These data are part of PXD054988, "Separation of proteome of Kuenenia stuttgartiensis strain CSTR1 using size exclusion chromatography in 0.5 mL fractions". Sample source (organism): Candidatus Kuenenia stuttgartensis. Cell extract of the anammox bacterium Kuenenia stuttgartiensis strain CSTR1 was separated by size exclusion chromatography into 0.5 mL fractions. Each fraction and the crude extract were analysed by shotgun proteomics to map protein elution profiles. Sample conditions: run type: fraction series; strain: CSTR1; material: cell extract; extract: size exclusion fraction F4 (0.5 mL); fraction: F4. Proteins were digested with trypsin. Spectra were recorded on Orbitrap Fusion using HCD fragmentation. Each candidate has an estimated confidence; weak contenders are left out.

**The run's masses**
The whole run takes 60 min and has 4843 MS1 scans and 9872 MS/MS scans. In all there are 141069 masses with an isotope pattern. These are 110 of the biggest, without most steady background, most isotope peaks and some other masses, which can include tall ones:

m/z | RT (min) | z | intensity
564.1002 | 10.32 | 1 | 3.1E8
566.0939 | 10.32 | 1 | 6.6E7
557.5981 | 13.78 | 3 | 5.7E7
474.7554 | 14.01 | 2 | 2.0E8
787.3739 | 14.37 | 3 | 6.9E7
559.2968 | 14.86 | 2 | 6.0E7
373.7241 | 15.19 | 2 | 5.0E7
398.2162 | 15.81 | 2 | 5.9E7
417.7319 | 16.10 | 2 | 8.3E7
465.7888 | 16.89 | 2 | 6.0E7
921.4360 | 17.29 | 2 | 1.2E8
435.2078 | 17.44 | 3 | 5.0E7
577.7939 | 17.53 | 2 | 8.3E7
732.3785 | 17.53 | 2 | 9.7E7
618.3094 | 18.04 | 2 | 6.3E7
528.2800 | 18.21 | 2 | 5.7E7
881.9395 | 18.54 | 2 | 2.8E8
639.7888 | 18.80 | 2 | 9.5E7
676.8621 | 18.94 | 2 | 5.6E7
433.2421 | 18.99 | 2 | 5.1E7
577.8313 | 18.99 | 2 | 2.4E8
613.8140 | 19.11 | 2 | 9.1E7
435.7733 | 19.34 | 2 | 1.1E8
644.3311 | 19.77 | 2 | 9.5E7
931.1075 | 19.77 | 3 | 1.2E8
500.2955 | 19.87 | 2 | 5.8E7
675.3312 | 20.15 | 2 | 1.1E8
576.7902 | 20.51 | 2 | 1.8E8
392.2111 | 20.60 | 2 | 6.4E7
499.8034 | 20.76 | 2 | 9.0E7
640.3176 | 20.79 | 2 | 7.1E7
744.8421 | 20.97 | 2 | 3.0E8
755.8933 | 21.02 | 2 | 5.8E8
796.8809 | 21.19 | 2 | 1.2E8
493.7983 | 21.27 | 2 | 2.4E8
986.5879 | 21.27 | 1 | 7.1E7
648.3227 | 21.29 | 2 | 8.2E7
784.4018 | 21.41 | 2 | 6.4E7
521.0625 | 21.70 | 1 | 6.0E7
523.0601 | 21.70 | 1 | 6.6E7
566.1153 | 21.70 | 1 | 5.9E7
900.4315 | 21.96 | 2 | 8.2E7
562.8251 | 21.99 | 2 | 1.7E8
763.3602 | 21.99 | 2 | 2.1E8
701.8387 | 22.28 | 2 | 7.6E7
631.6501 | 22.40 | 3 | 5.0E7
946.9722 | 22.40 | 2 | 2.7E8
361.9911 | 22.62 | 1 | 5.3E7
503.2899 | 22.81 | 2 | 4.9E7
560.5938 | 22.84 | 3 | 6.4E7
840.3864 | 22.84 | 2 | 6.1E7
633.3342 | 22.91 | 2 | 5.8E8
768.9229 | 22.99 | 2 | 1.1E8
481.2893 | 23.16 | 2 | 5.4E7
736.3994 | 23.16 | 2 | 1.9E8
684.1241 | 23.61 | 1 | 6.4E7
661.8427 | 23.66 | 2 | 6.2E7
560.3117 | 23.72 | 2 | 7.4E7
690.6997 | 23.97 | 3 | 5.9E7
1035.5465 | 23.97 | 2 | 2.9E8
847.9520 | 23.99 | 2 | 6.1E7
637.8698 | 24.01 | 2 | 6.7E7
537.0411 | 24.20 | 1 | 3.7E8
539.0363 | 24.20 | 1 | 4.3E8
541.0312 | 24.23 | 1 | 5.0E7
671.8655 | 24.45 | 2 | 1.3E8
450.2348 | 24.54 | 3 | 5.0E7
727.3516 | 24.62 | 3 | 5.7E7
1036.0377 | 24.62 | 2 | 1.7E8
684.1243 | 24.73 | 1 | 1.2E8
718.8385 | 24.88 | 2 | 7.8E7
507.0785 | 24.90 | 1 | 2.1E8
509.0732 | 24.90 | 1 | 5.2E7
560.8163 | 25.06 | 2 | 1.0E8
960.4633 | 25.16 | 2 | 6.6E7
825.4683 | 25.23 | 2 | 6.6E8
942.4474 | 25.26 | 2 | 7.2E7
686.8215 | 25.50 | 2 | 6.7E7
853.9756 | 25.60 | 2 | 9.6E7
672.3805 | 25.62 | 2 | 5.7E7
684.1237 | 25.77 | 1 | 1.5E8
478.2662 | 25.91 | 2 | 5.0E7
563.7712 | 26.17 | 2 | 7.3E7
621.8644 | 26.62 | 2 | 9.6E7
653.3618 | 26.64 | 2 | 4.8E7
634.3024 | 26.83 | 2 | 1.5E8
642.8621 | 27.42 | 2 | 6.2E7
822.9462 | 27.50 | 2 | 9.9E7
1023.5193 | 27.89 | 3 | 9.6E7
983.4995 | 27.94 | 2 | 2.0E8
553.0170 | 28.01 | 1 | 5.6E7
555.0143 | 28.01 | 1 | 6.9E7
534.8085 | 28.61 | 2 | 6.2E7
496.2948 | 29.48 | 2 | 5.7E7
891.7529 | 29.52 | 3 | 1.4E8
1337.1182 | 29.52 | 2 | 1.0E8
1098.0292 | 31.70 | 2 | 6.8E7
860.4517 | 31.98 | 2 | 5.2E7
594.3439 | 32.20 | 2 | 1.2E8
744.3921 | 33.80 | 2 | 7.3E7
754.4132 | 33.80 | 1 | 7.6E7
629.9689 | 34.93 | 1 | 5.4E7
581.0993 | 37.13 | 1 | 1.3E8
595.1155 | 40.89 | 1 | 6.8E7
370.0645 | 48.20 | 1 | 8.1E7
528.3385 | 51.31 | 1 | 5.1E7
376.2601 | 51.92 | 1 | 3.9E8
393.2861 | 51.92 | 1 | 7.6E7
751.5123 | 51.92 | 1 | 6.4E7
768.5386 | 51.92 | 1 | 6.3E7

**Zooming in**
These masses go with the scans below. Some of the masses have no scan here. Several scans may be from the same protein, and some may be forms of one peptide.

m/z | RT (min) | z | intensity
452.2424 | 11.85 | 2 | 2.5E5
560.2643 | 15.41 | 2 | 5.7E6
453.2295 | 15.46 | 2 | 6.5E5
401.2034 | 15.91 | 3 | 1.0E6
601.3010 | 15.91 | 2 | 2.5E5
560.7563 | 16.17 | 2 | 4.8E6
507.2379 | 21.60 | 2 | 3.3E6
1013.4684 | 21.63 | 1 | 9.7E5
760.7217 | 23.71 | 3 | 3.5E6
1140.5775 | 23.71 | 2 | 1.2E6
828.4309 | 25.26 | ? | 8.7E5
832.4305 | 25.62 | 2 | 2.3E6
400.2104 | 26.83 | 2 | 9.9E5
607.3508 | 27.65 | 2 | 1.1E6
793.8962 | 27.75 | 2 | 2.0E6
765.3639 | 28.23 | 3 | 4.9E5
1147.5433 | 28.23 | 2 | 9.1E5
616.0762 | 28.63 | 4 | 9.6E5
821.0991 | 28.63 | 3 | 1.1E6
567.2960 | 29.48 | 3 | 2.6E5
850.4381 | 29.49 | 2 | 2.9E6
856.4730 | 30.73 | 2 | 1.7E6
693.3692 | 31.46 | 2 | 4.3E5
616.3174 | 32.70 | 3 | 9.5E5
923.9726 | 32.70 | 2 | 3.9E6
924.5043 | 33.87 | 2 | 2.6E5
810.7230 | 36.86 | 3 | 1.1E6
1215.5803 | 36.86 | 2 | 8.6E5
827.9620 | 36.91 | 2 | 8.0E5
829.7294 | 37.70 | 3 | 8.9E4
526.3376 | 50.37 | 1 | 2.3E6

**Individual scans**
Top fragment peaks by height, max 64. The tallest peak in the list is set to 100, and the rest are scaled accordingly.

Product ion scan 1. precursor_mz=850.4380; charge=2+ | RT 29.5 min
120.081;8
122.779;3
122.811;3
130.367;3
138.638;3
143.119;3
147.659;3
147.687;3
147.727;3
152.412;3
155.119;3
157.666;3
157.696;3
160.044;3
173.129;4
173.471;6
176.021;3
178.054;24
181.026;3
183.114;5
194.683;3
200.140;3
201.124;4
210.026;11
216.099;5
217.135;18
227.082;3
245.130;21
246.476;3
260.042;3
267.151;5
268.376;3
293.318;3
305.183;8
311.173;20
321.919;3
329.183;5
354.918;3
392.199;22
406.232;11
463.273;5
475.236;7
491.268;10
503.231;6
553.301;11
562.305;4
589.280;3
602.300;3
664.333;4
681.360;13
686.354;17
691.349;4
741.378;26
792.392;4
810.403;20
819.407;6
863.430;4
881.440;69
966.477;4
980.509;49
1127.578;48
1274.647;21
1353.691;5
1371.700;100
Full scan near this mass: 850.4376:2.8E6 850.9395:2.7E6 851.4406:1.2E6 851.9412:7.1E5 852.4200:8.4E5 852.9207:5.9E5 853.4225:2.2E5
Marked peaks: 305.183 is y3 +GTK; 406.232 is y4 +T; 553.301 is y5 +F; 681.360 is y6 +Q; 810.403 is y7 +E; 881.440 is y8 +A; 980.509 is y9 +V; 1127.578 is y10 +F; 1274.647 is y11 +F; 1371.700 is y12 +P; 686.354 is y12 2+; 201.124 is b2 +LS; 329.183 is b3 +Q; 664.333 is y6-NH3; 792.392 is y7-H2O; 863.430 is y8-H2O; 1353.691 is y12-H2O; 741.378 is y13-H2O 2+; 183.114 is b2-H2O; 311.173 is b3-H2O; 173.129 is a2; 216.099 is int SQ; 217.135 is int PF-CO; 245.130 is int PF; 392.199 is int PFF; 491.268 is int PFFV; 562.305 is int PFFVA; 691.349 is int PFFVAE; 120.081 is imm F
Sequence: LSQPFFVAEQFTGTK
Conf.: very high

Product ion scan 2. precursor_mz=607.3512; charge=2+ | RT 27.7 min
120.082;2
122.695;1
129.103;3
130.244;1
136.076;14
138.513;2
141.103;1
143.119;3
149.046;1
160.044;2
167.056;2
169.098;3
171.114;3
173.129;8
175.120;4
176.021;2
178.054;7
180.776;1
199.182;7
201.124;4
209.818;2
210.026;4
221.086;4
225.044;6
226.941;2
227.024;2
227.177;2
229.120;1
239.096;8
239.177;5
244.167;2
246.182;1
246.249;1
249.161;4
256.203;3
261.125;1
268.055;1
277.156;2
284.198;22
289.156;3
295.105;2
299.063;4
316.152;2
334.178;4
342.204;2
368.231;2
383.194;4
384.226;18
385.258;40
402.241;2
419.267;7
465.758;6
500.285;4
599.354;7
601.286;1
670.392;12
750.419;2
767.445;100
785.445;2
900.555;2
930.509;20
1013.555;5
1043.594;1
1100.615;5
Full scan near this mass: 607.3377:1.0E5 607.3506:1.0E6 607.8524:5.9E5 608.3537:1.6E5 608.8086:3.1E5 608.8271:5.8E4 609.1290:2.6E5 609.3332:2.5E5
Marked peaks: 175.120 is y1 +R; 385.258 is y3 +PL; 500.285 is y4 +D; 599.354 is y5 +V; 670.392 is y6 +A; 767.445 is y7 +P; 384.226 is y7 2+; 930.509 is y8 +Y; 465.758 is y8 2+; 1043.594 is y9 +I; 1100.615 is y10 +G; 171.114 is b2 +LG; 284.198 is b3 +I; 368.231 is y3-NH3; 750.419 is y7-NH3; 143.119 is a2; 256.203 is a3; 141.103 is int PA-CO; 169.098 is int PA; 249.161 is int IY-CO; 261.125 is int YP; 277.156 is int IY; 334.178 is int GIY; 383.194 is int PAVD; 136.076 is imm Y
Sequence: LGIYPAVDPLR
Conf.: very high

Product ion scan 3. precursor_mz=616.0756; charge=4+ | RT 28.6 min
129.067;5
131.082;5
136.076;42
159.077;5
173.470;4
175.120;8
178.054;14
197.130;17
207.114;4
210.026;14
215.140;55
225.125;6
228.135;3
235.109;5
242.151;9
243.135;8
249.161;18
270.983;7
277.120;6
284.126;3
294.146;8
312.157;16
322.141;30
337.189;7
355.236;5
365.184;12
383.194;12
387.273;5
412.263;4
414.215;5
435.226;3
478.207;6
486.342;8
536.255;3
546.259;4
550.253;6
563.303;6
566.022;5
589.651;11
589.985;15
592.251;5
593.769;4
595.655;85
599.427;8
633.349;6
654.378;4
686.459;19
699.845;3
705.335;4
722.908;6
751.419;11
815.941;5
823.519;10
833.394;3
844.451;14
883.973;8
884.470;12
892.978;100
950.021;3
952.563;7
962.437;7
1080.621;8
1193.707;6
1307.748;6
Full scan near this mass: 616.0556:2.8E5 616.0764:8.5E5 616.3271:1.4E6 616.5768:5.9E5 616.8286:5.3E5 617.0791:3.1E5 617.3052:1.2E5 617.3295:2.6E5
Marked peaks: 175.120 is y1 +R; 387.273 is y3 +LV; 486.342 is y4 +V; 599.427 is y5 +I; 686.459 is y6 +S; 823.519 is y7 +H; 412.263 is y7 2+; 952.563 is y8 +E; 1080.621 is y9 +Q; 1193.707 is y10 +L; 1307.748 is y11 +N; 654.378 is y11 2+; 722.908 is y12 2+ +H; 751.419 is y13 2+ +G; 815.941 is y14 2+ +E; 844.451 is y15 2+ +G; 563.303 is y15 3+; 892.978 is y16 2+ +P; 595.655 is y16 3+; 633.349 is y17 3+ +I; 243.135 is b2 +EI; 883.973 is y16-H2O 2+; 884.470 is y16-NH3 2+; 225.125 is b2-H2O; 312.157 is b3-H2O; 383.194 is b4-H2O; 546.259 is b5-H2O; 215.140 is a2; 131.082 is int SA-CO; 159.077 is int SA; 207.114 is int AY-CO; 228.135 is int NL; 235.109 is int AY; 242.151 is int LQ; 284.126 is int PGE; 322.141 is int SAY; 435.226 is int ISAY; 478.207 is int PGEGH; 592.251 is int PGEGHN; 136.076 is imm Y
Sequence: EISAYIPGEGHNLQEHSIVLVR
Conf.: very high

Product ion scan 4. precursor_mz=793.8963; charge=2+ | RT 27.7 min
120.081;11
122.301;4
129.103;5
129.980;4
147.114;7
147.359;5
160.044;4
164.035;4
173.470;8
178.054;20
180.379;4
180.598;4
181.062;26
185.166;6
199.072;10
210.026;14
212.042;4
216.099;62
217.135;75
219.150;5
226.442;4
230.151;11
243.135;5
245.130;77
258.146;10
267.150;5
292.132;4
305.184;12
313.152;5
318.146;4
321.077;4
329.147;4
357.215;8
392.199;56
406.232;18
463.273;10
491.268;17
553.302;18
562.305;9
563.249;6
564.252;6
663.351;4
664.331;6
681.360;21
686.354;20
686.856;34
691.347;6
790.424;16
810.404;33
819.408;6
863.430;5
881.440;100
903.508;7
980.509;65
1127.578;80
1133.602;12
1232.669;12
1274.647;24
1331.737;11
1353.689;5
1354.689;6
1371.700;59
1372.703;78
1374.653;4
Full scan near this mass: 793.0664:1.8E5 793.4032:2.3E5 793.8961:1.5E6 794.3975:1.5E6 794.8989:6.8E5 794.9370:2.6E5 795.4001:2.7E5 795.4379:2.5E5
Relative to scan 1, this peptide measures about 113.08 Da lighter. Shared peaks include scan 1's y6, y7, y8, y9, y10, y11, y12 and y12 2+. Moved by the same mass: scan 1's b3 to 216.099 (b2 here).
Marked peaks: 147.114 is y1 +K; 305.184 is y3 +GT; 406.232 is y4 +T; 553.302 is y5 +F; 681.360 is y6 +Q; 810.404 is y7 +E; 881.440 is y8 +A; 980.509 is y9 +V; 1127.578 is y10 +F; 1274.647 is y11 +F; 1371.700 is y12 +P; 686.354 is y12 2+; 216.099 is b2 +SQ; 313.152 is b3 +P; 129.103 is y1-H2O; 230.151 is y2-H2O; 663.351 is y6-H2O; 664.331 is y6-NH3; 863.430 is y8-H2O; 1353.689 is y12-H2O; 199.072 is b2-NH3; 217.135 is int PF-CO; 245.130 is int PF; 329.147 is int AEQ; 392.199 is int PFF; 491.268 is int PFFV; 562.305 is int PFFVA; 691.347 is int PFFVAE; 120.081 is imm F; 1354.689 is y12-H2O isotope; 1372.703 is y12 isotope
Sequence: SQPFFVAEQFTGTK
Conf.: very high

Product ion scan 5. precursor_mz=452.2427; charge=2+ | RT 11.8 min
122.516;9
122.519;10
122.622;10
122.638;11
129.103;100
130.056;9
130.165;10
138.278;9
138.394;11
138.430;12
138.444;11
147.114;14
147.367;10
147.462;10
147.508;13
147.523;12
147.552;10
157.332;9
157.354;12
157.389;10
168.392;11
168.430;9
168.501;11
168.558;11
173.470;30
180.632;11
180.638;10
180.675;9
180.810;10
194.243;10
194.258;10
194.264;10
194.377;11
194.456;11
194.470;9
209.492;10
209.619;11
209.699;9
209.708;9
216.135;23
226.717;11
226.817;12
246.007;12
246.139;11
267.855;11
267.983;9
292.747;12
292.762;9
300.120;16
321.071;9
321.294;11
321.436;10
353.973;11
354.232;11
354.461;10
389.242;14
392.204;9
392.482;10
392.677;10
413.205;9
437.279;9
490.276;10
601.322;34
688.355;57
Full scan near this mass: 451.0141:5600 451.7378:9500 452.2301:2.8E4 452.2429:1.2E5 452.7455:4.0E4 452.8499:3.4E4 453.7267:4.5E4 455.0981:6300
Marked peaks: 147.114 is y1 +K; 389.242 is y3 +LE; 601.322 is y5 +PD; 688.355 is y6 +S; 216.135 is b2 +SK; 129.103 is y1-H2O
Sequence: SKSPDLEK
Conf.: low

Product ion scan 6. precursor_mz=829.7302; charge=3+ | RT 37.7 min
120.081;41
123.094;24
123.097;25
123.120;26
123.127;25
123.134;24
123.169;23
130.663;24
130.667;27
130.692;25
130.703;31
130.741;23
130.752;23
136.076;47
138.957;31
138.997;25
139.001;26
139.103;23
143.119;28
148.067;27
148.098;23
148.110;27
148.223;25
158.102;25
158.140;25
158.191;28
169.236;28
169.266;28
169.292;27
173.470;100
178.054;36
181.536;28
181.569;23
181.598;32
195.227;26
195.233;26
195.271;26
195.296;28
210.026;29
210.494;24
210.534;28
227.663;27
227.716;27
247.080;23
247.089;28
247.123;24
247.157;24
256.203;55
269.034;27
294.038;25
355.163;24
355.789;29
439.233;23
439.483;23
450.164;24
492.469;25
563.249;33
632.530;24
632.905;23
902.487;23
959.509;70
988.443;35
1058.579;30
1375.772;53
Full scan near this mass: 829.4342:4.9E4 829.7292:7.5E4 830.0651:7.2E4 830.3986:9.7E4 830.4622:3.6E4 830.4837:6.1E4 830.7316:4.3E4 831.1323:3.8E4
Marked peaks: 902.487 is y8; 959.509 is y9 +G; 1058.579 is y10 +V; 450.164 is b3 +(cam)-YDN; 563.249 is b4 +L; 988.443 is b8; 120.081 is imm F; 136.076 is imm Y
Sequence: (cam)-YDNLPEQAFYMVGGIEEVVEK
Conf.: low

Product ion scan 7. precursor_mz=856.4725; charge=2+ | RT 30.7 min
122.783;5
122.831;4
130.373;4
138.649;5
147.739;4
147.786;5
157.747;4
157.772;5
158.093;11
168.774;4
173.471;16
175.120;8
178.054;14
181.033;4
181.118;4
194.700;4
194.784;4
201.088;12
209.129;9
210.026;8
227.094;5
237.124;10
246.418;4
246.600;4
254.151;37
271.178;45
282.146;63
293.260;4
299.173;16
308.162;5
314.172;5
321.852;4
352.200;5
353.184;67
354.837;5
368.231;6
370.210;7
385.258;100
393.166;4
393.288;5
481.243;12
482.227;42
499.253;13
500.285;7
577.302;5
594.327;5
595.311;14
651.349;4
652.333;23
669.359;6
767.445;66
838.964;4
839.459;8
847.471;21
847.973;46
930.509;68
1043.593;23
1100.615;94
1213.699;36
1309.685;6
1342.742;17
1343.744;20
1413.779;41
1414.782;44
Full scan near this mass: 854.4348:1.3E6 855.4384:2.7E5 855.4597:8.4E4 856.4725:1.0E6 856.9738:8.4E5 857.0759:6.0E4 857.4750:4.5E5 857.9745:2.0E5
Marked peaks: no assignments
Sequence: no reliable match

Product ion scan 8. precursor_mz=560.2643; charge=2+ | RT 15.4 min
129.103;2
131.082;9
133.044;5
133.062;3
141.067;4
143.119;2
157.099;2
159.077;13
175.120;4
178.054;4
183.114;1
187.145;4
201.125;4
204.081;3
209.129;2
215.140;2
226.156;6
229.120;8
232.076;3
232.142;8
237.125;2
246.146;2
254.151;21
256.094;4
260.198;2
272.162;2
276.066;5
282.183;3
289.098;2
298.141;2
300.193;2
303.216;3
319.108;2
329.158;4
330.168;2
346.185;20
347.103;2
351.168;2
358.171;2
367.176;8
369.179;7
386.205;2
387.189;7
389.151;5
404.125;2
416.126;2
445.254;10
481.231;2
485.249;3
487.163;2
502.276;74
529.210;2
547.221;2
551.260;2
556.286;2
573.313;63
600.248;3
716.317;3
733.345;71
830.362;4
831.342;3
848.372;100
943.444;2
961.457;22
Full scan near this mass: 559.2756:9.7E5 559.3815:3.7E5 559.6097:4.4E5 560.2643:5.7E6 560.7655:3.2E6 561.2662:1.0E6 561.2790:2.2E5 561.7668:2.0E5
Marked peaks: 175.120 is y1 +R; 232.142 is y2 +G; 346.185 is y3 +N; 445.254 is y4 +V; 502.276 is y5 +G; 573.313 is y6 +A; 733.345 is y7 +C(cam); 367.176 is y7 2+; 848.372 is y8 +D; 961.457 is y9 +L; 481.231 is y9 2+; 159.077 is b2 +GT; 272.162 is b3 +L; 387.189 is b4 +D; 547.221 is b5 +C(cam); 329.158 is y3-NH3; 485.249 is y5-NH3; 556.286 is y6-NH3; 716.317 is y7-NH3; 830.362 is y8-H2O; 831.342 is y8-NH3; 943.444 is y9-H2O; 141.067 is b2-H2O; 254.151 is b3-H2O; 369.179 is b4-H2O; 529.210 is b5-H2O; 600.248 is b6-H2O; 131.082 is a2; 551.260 is prec-H2O 2+; 129.103 is int GV-CO; 157.099 is int GV; 187.145 is int TL-CO; 201.125 is int LD-CO; 204.081 is int C(cam)A-CO; 215.140 is int TL; 229.120 is int LD; 232.076 is int C(cam)A; 276.066 is int DC(cam); 289.098 is int C(cam)AG; 330.168 is int TLD; 347.103 is int DC(cam)A; 389.151 is int LDC(cam); 404.125 is int DC(cam)AG; 133.044 is imm C(cam)
Sequence: GTLDC(cam)AGVNGR
Conf.: very high

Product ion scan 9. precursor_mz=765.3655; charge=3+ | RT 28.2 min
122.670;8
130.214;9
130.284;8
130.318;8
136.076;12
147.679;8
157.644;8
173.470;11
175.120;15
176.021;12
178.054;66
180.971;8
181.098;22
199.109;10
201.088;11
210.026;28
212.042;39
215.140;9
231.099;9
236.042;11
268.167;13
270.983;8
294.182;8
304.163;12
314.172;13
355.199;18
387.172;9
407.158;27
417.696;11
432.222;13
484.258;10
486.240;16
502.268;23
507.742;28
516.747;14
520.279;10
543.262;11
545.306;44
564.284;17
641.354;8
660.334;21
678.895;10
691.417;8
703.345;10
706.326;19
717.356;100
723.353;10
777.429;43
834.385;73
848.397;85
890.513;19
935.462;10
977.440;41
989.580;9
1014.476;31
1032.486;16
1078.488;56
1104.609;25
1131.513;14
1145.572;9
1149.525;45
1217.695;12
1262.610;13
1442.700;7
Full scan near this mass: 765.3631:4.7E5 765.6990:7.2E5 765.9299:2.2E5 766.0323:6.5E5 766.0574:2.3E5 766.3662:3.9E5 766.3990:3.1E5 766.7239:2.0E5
Marked peaks: 175.120 is y1 +R; 304.163 is y2 +E; 432.222 is y3 +Q; 545.306 is y4 +L; 660.334 is y5 +D; 717.356 is y6 +G; 848.397 is y7 +M; 977.440 is y8 +E; 1078.488 is y9 +T; 1149.525 is y10 +A; 1262.610 is y11 +L; 387.172 is b4; 486.240 is b5 +V; 543.262 is b6 +G; 706.326 is b7 +Y; 834.385 is b8 +Q; 1032.486 is b10 +PT; 1145.572 is b11 +L; 1131.513 is y10-H2O; 1442.700 is y13-H2O; 1014.476 is b10-H2O; 181.098 is int PT-H2O; 199.109 is int PT; 215.140 is int TL; 231.099 is int TE; 355.199 is int PSAV; 136.076 is imm Y
Sequence: MPSAVGYQPTLATEMGDLQER
Conf.: very high
Probably mixed in: EALLDVIPDVYRK, charge 2, m/z 765.93; its peaks: 201.088 is b2; 314.172 is b3; 641.354 is b6; 777.429 is y6; 890.513 is y7; 989.580 is y8; 1104.609 is y9; 1217.695 is y10

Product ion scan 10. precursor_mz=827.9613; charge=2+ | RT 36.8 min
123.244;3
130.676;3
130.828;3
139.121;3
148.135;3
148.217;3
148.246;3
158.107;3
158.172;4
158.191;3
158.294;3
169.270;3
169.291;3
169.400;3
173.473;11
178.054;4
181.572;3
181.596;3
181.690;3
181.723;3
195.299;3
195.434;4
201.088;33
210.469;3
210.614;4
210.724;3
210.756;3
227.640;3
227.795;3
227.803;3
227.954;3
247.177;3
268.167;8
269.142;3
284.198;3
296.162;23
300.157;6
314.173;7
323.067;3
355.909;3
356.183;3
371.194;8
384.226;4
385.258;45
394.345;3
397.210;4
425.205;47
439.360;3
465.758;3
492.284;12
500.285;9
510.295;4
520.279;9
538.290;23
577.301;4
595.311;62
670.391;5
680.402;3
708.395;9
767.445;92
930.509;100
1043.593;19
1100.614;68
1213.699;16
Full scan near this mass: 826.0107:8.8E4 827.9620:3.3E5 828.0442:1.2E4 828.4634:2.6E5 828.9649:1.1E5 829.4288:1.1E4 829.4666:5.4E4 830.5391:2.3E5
Relative to scan 2, the neutral mass is about 441.22 Da heavier. Shared peaks include that scan's y4, y6, y7, y7 2+, y8, y8 2+, y9 and y10.
Marked peaks: 385.258 is y3 +PLR; 500.285 is y4 +D; 670.391 is y6 +AV; 767.445 is y7 +P; 384.226 is y7 2+; 930.509 is y8 +Y; 465.758 is y8 2+; 1043.593 is y9 +I; 1100.614 is y10 +G; 1213.699 is y11 +L; 296.162 is b3-NH3; 425.205 is b4-NH3; 538.290 is b5-NH3; 595.311 is b6-NH3; 708.395 is b7-NH3; 201.088 is int AE; 268.167 is int PAV; 284.198 is int LGI; 300.157 is int ELG; 314.173 is int IAE; 371.194 is int AELG
Sequence: QIAELGIYPAVDPLR
Conf.: very high

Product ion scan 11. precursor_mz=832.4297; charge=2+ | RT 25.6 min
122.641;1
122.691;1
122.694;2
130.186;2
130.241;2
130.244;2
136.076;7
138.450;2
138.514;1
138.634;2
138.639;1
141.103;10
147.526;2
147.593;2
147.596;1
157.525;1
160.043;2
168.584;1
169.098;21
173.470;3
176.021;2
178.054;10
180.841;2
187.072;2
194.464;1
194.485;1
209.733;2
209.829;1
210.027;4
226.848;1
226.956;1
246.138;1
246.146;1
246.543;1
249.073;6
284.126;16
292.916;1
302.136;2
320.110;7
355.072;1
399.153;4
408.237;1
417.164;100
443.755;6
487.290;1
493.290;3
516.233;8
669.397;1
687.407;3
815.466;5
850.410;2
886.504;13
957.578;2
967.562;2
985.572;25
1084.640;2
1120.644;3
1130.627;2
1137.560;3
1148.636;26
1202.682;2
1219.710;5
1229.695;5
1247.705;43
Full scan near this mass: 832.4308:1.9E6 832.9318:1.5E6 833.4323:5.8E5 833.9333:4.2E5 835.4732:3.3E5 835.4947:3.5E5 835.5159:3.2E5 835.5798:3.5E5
Marked peaks: 249.073 is y2 +DD; 320.110 is y3 +A; 417.164 is y4 +P; 516.233 is y5 +V; 487.290 is b5; 687.407 is b7 +SL; 815.466 is b8 +Q; 408.237 is b8 2+; 886.504 is b9 +A; 443.755 is b9 2+; 985.572 is b10 +V; 493.290 is b10 2+; 1148.636 is b11 +Y; 1247.705 is b12 +V; 399.153 is y4-H2O; 169.098 is b2-NH3; 669.397 is b7-H2O; 967.562 is b10-H2O; 1130.627 is b11-H2O; 1229.695 is b12-H2O; 957.578 is a10; 1120.644 is a11; 1219.710 is a12; 187.072 is int AD; 284.126 is int PAD; 136.076 is imm Y
Sequence: KGSITSLQAVYVPADD
Conf.: very high

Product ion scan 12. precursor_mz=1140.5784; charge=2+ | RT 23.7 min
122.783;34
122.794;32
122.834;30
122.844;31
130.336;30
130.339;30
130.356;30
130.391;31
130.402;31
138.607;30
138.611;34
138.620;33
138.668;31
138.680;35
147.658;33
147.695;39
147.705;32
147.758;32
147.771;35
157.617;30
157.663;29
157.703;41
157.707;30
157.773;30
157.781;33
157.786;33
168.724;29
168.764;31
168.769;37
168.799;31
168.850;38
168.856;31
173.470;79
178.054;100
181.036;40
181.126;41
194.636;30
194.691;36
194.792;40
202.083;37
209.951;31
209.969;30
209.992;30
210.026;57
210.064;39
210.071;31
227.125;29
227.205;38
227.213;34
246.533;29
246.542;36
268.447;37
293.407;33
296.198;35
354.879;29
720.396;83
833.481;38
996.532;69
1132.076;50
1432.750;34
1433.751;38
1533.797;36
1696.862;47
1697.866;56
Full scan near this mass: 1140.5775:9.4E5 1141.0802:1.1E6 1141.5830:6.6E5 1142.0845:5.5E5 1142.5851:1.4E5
Marked peaks: 720.396 is y6; 833.481 is y7 +L; 1432.750 is y13; 1533.797 is y14 +T; 1696.862 is y15 +Y; 996.532 is y18 2+ +PVV; 202.083 is b2 +NS; 1132.076 is prec-NH3 2+; 1433.751 is y13 isotope; 1697.866 is y15 isotope
Sequence: NSSPVVYTGANKNDLPTEFVK
Conf.: high

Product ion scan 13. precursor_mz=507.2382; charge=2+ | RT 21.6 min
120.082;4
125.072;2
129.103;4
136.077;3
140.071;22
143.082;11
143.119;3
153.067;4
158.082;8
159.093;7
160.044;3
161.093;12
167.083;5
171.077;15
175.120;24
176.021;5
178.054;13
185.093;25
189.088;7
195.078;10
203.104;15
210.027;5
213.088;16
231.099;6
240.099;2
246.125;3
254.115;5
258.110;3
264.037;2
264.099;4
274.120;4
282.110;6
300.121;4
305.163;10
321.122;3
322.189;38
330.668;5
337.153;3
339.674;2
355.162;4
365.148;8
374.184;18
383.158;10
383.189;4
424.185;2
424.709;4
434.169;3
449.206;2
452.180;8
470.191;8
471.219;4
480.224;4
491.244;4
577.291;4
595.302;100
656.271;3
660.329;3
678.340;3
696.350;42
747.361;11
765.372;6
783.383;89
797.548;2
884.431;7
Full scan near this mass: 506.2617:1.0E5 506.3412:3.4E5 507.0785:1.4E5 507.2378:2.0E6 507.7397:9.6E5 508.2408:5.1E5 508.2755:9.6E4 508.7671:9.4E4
Marked peaks: 175.120 is y1 +R; 322.189 is y2 +F; 595.302 is y4 +SW; 696.350 is y5 +T; 783.383 is y6 +S; 884.431 is y7 +T; 231.099 is b2 +ET; 305.163 is y2-NH3; 491.244 is y3-NH3; 577.291 is y4-H2O; 678.340 is y5-H2O; 339.674 is y5-H2O 2+; 765.372 is y6-H2O; 383.189 is y6-H2O 2+; 213.088 is b2-H2O; 300.121 is b3-H2O; 203.104 is a2; 161.093 is int TS-CO; 171.077 is int TS-H2O; 189.088 is int TS; 246.125 is int SW-CO; 274.120 is int SW; 120.082 is imm F; 159.093 is imm W
Sequence: ETSTSWFR
Conf.: very high

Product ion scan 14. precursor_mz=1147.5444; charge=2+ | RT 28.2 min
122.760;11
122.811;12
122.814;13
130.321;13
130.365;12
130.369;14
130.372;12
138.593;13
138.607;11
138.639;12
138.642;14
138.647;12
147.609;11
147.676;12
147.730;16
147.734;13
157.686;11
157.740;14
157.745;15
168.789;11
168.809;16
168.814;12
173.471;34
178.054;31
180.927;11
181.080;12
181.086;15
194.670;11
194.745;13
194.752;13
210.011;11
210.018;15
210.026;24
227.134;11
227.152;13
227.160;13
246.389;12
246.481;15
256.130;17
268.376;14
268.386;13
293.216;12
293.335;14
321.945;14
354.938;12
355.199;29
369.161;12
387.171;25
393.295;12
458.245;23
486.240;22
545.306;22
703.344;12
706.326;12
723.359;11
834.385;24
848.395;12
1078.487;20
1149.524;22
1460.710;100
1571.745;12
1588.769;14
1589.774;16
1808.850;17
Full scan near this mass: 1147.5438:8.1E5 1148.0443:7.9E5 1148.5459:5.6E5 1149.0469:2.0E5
The same neutral mass as scan 9, in a different charge state and at about the same time. Recurring here: scan 9's b4, b5, b7, b8, y4, y7, y9 and y10.
Marked peaks: 545.306 is y4; 848.395 is y7 +MGD; 1078.487 is y9 +TE; 1149.524 is y10 +A; 1460.710 is y13 +PTL; 1588.769 is y14 +Q; 1808.850 is y16 +GY; 387.171 is b4; 486.240 is b5 +V; 706.326 is b7 +GY; 834.385 is b8 +Q; 1571.745 is y14-NH3; 369.161 is b4-H2O; 458.245 is a5; 256.130 is int PSA; 355.199 is int PSAV; 1589.774 is y14 isotope
Sequence: MPSAVGYQPTLATEMGDLQER
Conf.: high

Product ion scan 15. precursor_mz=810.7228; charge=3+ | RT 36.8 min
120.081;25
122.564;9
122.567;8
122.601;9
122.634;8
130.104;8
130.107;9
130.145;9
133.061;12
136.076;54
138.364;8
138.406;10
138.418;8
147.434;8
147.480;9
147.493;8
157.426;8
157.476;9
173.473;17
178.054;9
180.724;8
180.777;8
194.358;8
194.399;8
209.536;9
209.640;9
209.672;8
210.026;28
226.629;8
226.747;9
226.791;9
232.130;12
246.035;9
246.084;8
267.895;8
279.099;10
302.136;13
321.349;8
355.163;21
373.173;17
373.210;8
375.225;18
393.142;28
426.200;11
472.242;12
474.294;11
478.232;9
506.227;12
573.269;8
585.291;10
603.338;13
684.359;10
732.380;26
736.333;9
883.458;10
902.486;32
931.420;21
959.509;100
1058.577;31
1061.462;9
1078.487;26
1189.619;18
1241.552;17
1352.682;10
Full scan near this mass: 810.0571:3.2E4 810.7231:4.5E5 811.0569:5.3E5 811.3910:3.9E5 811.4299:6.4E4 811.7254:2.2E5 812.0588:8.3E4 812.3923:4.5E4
Marked peaks: 375.225 is y3 +VEK; 474.294 is y4 +V; 603.338 is y5 +E; 732.380 is y6 +E; 902.486 is y8 +GI; 959.509 is y9 +G; 1058.577 is y10 +V; 1189.619 is y11 +M; 1352.682 is y12 +Y; 279.099 is b2 +YD; 393.142 is b3 +N; 506.227 is b4 +L; 931.420 is b8; 1078.487 is b9 +F; 1241.552 is b10 +Y; 1061.462 is b9-NH3; 478.232 is a4; 355.163 is int PEQ; 426.200 is int PEQA; 573.269 is int PEQAF; 736.333 is int PEQAFY; 120.081 is imm F; 136.076 is imm Y
Sequence: YDNLPEQAFYMVGGIEEVVEK
Conf.: very high

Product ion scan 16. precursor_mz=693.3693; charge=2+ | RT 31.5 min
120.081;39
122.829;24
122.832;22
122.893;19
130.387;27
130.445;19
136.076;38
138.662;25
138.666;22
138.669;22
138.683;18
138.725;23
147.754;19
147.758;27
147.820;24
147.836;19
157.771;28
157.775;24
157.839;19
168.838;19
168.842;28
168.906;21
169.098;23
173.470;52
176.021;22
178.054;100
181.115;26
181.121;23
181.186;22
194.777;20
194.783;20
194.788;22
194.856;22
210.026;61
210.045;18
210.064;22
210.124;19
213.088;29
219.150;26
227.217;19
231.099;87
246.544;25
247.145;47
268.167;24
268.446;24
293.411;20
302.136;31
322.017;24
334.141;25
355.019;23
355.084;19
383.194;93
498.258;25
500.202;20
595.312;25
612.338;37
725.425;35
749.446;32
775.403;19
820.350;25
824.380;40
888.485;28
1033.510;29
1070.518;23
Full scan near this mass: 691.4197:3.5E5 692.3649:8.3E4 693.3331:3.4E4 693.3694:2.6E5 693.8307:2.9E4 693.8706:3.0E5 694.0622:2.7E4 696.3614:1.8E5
Marked peaks: 231.099 is y2 +DP; 498.258 is y5 +PAV; 612.338 is b6; 725.425 is b7 +I; 888.485 is b8 +Y; 213.088 is y2-H2O; 383.194 is y4-H2O; 595.312 is b6-NH3; 268.167 is int PAV; 136.076 is imm Y
Sequence: QIAELGIYPAVDP
Conf.: moderate

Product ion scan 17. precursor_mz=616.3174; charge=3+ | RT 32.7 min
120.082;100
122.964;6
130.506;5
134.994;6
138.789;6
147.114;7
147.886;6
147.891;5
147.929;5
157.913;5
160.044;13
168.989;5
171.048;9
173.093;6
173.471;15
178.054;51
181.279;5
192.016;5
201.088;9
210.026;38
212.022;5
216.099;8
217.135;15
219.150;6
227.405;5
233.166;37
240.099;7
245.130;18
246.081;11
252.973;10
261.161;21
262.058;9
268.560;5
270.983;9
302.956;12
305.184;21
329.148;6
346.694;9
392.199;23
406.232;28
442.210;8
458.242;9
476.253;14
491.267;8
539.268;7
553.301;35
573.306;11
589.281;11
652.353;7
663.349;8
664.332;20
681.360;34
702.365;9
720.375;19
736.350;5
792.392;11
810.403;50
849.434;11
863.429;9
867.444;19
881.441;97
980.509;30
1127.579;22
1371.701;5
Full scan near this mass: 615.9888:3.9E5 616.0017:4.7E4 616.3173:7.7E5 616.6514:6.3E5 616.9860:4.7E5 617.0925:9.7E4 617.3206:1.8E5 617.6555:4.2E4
Relative to scan 1, this peptide measures about 147.07 Da heavier. Recurring here: that scan's y4, y5, y6, y7, y8, y9, y10 and y12. Shifted by that mass: scan 1's b3 to 476.253 (b4 here).
Marked peaks: 147.114 is y1 +K; 305.184 is y3 +GT; 406.232 is y4 +T; 553.301 is y5 +F; 681.360 is y6 +Q; 810.403 is y7 +E; 881.441 is y8 +A; 980.509 is y9 +V; 1127.579 is y10 +F; 1371.701 is y12 +PF; 261.161 is b2 +FL; 476.253 is b4 +SQ; 573.306 is b5 +P; 720.375 is b6 +F; 867.444 is b7 +F; 663.349 is y6-H2O; 664.332 is y6-NH3; 792.392 is y7-H2O; 863.429 is y8-H2O; 458.242 is b4-H2O; 702.365 is b6-H2O; 849.434 is b7-H2O; 233.166 is a2; 173.093 is int AE-CO; 201.088 is int AE; 216.099 is int SQ; 217.135 is int PF-CO; 245.130 is int PF; 329.148 is int AEQ; 392.199 is int PFF; 491.267 is int PFFV; 120.082 is imm F
Sequence: FLSQPFFVAEQFTGTK
Conf.: very high

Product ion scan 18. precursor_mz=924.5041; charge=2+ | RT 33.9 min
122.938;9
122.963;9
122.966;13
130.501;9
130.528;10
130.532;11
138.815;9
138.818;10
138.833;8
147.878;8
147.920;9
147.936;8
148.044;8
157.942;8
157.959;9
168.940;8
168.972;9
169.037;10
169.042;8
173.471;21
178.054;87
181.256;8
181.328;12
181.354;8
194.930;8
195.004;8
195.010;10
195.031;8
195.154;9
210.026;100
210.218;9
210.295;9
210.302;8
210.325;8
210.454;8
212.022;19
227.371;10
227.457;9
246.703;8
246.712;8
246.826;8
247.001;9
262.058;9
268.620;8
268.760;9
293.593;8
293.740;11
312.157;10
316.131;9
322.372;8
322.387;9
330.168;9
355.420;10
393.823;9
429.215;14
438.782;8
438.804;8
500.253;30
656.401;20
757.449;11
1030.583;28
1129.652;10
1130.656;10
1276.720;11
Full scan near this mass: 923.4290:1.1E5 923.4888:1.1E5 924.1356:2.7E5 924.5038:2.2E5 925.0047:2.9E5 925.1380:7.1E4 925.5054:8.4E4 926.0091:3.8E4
Marked peaks: 656.401 is y6; 757.449 is y7 +T; 1030.583 is y10 +SSV; 1129.652 is y11 +V; 1276.720 is y12 +F; 330.168 is b3 +LDT; 312.157 is b3-H2O; 1130.656 is y11 isotope
Sequence: LDTLEFVSSVTPLELGK
Conf.: high

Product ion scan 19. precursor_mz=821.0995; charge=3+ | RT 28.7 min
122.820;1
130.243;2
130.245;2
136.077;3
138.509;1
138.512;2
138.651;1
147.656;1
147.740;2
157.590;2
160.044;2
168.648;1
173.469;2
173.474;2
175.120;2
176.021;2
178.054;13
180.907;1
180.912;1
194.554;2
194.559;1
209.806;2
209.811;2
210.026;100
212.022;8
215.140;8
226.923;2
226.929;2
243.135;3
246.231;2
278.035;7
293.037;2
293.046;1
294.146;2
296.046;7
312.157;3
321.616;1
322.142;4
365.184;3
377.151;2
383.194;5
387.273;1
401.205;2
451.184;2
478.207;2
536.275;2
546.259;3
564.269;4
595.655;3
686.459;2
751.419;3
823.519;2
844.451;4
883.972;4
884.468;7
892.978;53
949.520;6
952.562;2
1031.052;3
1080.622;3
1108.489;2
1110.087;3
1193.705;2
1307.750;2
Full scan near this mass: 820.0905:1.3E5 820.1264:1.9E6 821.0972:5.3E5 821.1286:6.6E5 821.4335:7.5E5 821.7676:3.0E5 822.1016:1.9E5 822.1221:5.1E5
Same neutral mass as scan 3, at another charge and at about the same time. Recurring here: that scan's y7, y8, y9, y10, y11, y13 2+, y15 2+ and y16 2+.
Marked peaks: 175.120 is y1 +R; 387.273 is y3 +LV; 686.459 is y6 +SIV; 823.519 is y7 +H; 952.562 is y8 +E; 1080.622 is y9 +Q; 1193.705 is y10 +L; 1307.750 is y11 +N; 751.419 is y13 2+ +GH; 844.451 is y15 2+ +GE; 892.978 is y16 2+ +P; 949.520 is y17 2+ +I; 1031.052 is y18 2+ +Y; 1110.087 is y20 2+ +SA; 243.135 is b2 +EI; 401.205 is b4 +SA; 564.269 is b5 +Y; 883.972 is y16-H2O 2+; 884.468 is y16-NH3 2+; 312.157 is b3-H2O; 383.194 is b4-H2O; 546.259 is b5-H2O; 215.140 is a2; 536.275 is a5; 322.142 is int SAY; 478.207 is int PGEGH; 136.077 is imm Y
Sequence: EISAYIPGEGHNLQEHSIVLVR
Conf.: very high

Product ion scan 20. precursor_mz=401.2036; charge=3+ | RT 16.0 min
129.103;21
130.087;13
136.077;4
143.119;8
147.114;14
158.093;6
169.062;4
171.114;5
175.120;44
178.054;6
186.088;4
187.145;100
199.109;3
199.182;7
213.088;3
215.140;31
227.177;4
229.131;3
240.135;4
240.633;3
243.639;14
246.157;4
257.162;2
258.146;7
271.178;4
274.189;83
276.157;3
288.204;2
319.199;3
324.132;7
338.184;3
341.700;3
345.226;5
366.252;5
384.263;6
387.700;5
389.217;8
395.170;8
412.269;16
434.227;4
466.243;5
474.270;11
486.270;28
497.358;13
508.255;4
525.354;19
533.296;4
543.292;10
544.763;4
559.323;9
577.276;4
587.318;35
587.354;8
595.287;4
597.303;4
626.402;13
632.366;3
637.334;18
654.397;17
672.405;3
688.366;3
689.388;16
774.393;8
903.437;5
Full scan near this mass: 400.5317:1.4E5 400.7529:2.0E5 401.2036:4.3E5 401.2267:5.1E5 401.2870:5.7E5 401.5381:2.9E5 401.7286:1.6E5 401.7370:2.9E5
Marked peaks: 175.120 is y1 +R; 246.157 is y2 +A; 345.226 is y3 +V; 474.270 is y4 +E; 637.334 is y5 +Y; 774.393 is y6 +H; 387.700 is y6 2+; 903.437 is y7 +E; 544.763 is y9 2+ +GQ; 171.114 is b2 +LG; 158.093 is y1-NH3; 229.131 is y2-NH3; 143.119 is a2; 271.178 is a3; 136.077 is imm Y
Sequence: LGQEHYEVAR
Conf.: very high

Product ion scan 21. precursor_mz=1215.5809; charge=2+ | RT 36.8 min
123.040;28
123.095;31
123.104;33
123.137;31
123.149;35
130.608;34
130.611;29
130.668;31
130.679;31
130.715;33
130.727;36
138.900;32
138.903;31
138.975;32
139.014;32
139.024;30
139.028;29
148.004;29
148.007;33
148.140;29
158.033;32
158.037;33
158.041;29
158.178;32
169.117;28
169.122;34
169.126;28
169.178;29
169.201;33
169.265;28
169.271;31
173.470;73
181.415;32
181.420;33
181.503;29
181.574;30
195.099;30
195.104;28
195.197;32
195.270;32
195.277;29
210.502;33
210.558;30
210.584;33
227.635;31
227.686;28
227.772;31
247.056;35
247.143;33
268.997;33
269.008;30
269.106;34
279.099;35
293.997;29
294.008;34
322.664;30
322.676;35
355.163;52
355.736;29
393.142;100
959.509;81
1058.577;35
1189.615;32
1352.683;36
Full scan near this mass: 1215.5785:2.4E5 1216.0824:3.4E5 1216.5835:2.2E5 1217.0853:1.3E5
The same neutral mass as scan 15, in a different charge state and at about the same time. Shared peaks include scan 15's b2, b3, y9, y10, y11 and y12.
Marked peaks: 959.509 is y9; 1058.577 is y10 +V; 1189.615 is y11 +M; 1352.683 is y12 +Y; 279.099 is b2 +YD; 393.142 is b3 +N
Sequence: YDNLPEQAFYMVGGIEEVVEK
Conf.: high

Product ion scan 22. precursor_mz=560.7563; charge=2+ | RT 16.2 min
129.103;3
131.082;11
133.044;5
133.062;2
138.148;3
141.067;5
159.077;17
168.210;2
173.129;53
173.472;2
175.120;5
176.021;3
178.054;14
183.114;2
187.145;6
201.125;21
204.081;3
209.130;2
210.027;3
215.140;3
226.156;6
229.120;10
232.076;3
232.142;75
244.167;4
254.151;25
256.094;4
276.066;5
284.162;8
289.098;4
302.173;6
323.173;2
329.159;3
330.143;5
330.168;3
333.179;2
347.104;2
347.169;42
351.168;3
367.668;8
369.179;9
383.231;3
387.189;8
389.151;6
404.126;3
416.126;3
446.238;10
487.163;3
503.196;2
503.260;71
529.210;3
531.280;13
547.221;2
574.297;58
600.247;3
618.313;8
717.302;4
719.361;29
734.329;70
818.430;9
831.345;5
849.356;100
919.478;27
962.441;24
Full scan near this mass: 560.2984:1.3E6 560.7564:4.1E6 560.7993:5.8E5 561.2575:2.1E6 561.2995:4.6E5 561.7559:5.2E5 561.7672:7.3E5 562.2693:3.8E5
Compared with scan 8, the neutral mass is about 0.98 Da heavier. The peaks in common include scan 8's b2, b4, b5, y1 and y2. Moved by the same mass: scan 8's y3 to 347.169, y4 to 446.238, y5 to 503.260, y6 to 574.297, y7 to 734.329.
Marked peaks: 175.120 is y1 +R; 232.142 is y2 +G; 347.169 is y3 +N(deam); 446.238 is y4 +V; 503.260 is y5 +G; 574.297 is y6 +A; 734.329 is y7 +C(cam); 367.668 is y7 2+; 849.356 is y8 +D; 962.441 is y9 +L; 159.077 is b2 +GT; 387.189 is b4 +LD; 547.221 is b5 +C(cam); 329.159 is y3-H2O; 330.143 is y3-NH3; 717.302 is y7-NH3; 831.345 is y8-H2O; 141.067 is b2-H2O; 254.151 is b3-H2O; 369.179 is b4-H2O; 529.210 is b5-H2O; 600.247 is b6-H2O; 131.082 is a2; 244.167 is a3; 187.145 is int TL-CO; 201.125 is int LD-CO; 204.081 is int C(cam)A-CO; 215.140 is int TL; 229.120 is int LD; 232.076 is int C(cam)A; 276.066 is int DC(cam); 289.098 is int C(cam)AG; 330.168 is int TLD; 347.104 is int DC(cam)A; 389.151 is int LDC(cam); 404.126 is int DC(cam)AG; 133.044 is imm C(cam)
Sequence: GTLDC(cam)AGVN(deam)GR
Conf.: very high

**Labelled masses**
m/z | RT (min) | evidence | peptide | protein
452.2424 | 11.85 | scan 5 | SKSPDLEK (only a guess) | rpsL, if the peptide is right
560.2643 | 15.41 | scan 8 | GTLDC(cam)AGVNGR | rpsL
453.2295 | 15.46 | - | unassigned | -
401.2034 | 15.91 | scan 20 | LGQEHYEVAR | atpD
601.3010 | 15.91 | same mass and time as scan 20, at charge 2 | LGQEHYEVAR | atpD
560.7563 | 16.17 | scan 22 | GTLDC(cam)AGVN(deam)GR | rpsL
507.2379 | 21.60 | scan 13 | ETSTSWFR | Putative cytochrome c (CII) (Q1PZB6)
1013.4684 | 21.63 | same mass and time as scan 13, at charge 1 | ETSTSWFR | Putative cytochrome c (CII) (Q1PZB6)
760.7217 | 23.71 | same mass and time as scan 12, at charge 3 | NSSPVVYTGANKNDLPTEFVK | Putative cytochrome c (CII) (Q1PZB6)
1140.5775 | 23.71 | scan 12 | NSSPVVYTGANKNDLPTEFVK | Putative cytochrome c (CII) (Q1PZB6)
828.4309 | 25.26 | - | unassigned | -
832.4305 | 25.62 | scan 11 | KGSITSLQAVYVPADD | atpD
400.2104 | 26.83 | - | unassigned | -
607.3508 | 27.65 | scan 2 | LGIYPAVDPLR | atpD
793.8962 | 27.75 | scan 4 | SQPFFVAEQFTGTK | atpD
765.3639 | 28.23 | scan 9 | MPSAVGYQPTLATEMGDLQER | atpD
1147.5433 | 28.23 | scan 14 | MPSAVGYQPTLATEMGDLQER | atpD
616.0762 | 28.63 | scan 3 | EISAYIPGEGHNLQEHSIVLVR | rpsL
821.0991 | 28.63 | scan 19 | EISAYIPGEGHNLQEHSIVLVR | rpsL
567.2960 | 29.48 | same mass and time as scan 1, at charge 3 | LSQPFFVAEQFTGTK | atpD
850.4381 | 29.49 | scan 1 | LSQPFFVAEQFTGTK | atpD
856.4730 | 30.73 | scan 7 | unassigned | -
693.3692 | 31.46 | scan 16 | QIAELGIYPAVDP (uncertain) | atpD, if the peptide is right
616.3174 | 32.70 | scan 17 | FLSQPFFVAEQFTGTK | atpD
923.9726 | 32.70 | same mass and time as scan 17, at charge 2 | FLSQPFFVAEQFTGTK | atpD
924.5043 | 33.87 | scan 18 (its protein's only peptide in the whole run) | LDTLEFVSSVTPLELGK | Putative permease YjgP/YjgQ family protein (Q1PXZ0) (rests on one peptide)
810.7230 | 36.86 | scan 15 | YDNLPEQAFYMVGGIEEVVEK | atpD
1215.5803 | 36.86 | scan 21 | YDNLPEQAFYMVGGIEEVVEK | atpD
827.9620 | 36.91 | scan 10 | QIAELGIYPAVDPLR | atpD
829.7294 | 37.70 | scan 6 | (cam)-YDNLPEQAFYMVGGIEEVVEK (only a guess) | atpD, if the peptide is right
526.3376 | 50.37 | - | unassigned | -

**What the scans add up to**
- Scans 1, 2, 4, 9, 10, 11, 14, 15, 17, 20 and 21: 9 peptides of ATP synthase subunit beta (atpD, Q1Q3H0, Kuenenia stuttgartiensis). These scans cover residues 271-291, 297-312, 334-348, 359-368, 409-424 and 445-465 of its 471 residues. Scans 6 and 16 may belong here too.
- Scans 3, 8, 19 and 22: 2 peptides of Small ribosomal subunit protein uS12 (rpsL, Q1Q143, Kuenenia stuttgartiensis). These scans cover residues 62-83 and 100-110 of its 123 residues. Scan 5 may belong here too.
- Scans 12 and 13: 2 peptides of Putative cytochrome c (CII) (cyt_C2, Q1PZB6, Kuenenia stuttgartiensis). These scans cover residues 89-109 and 155-162 of its 162 residues.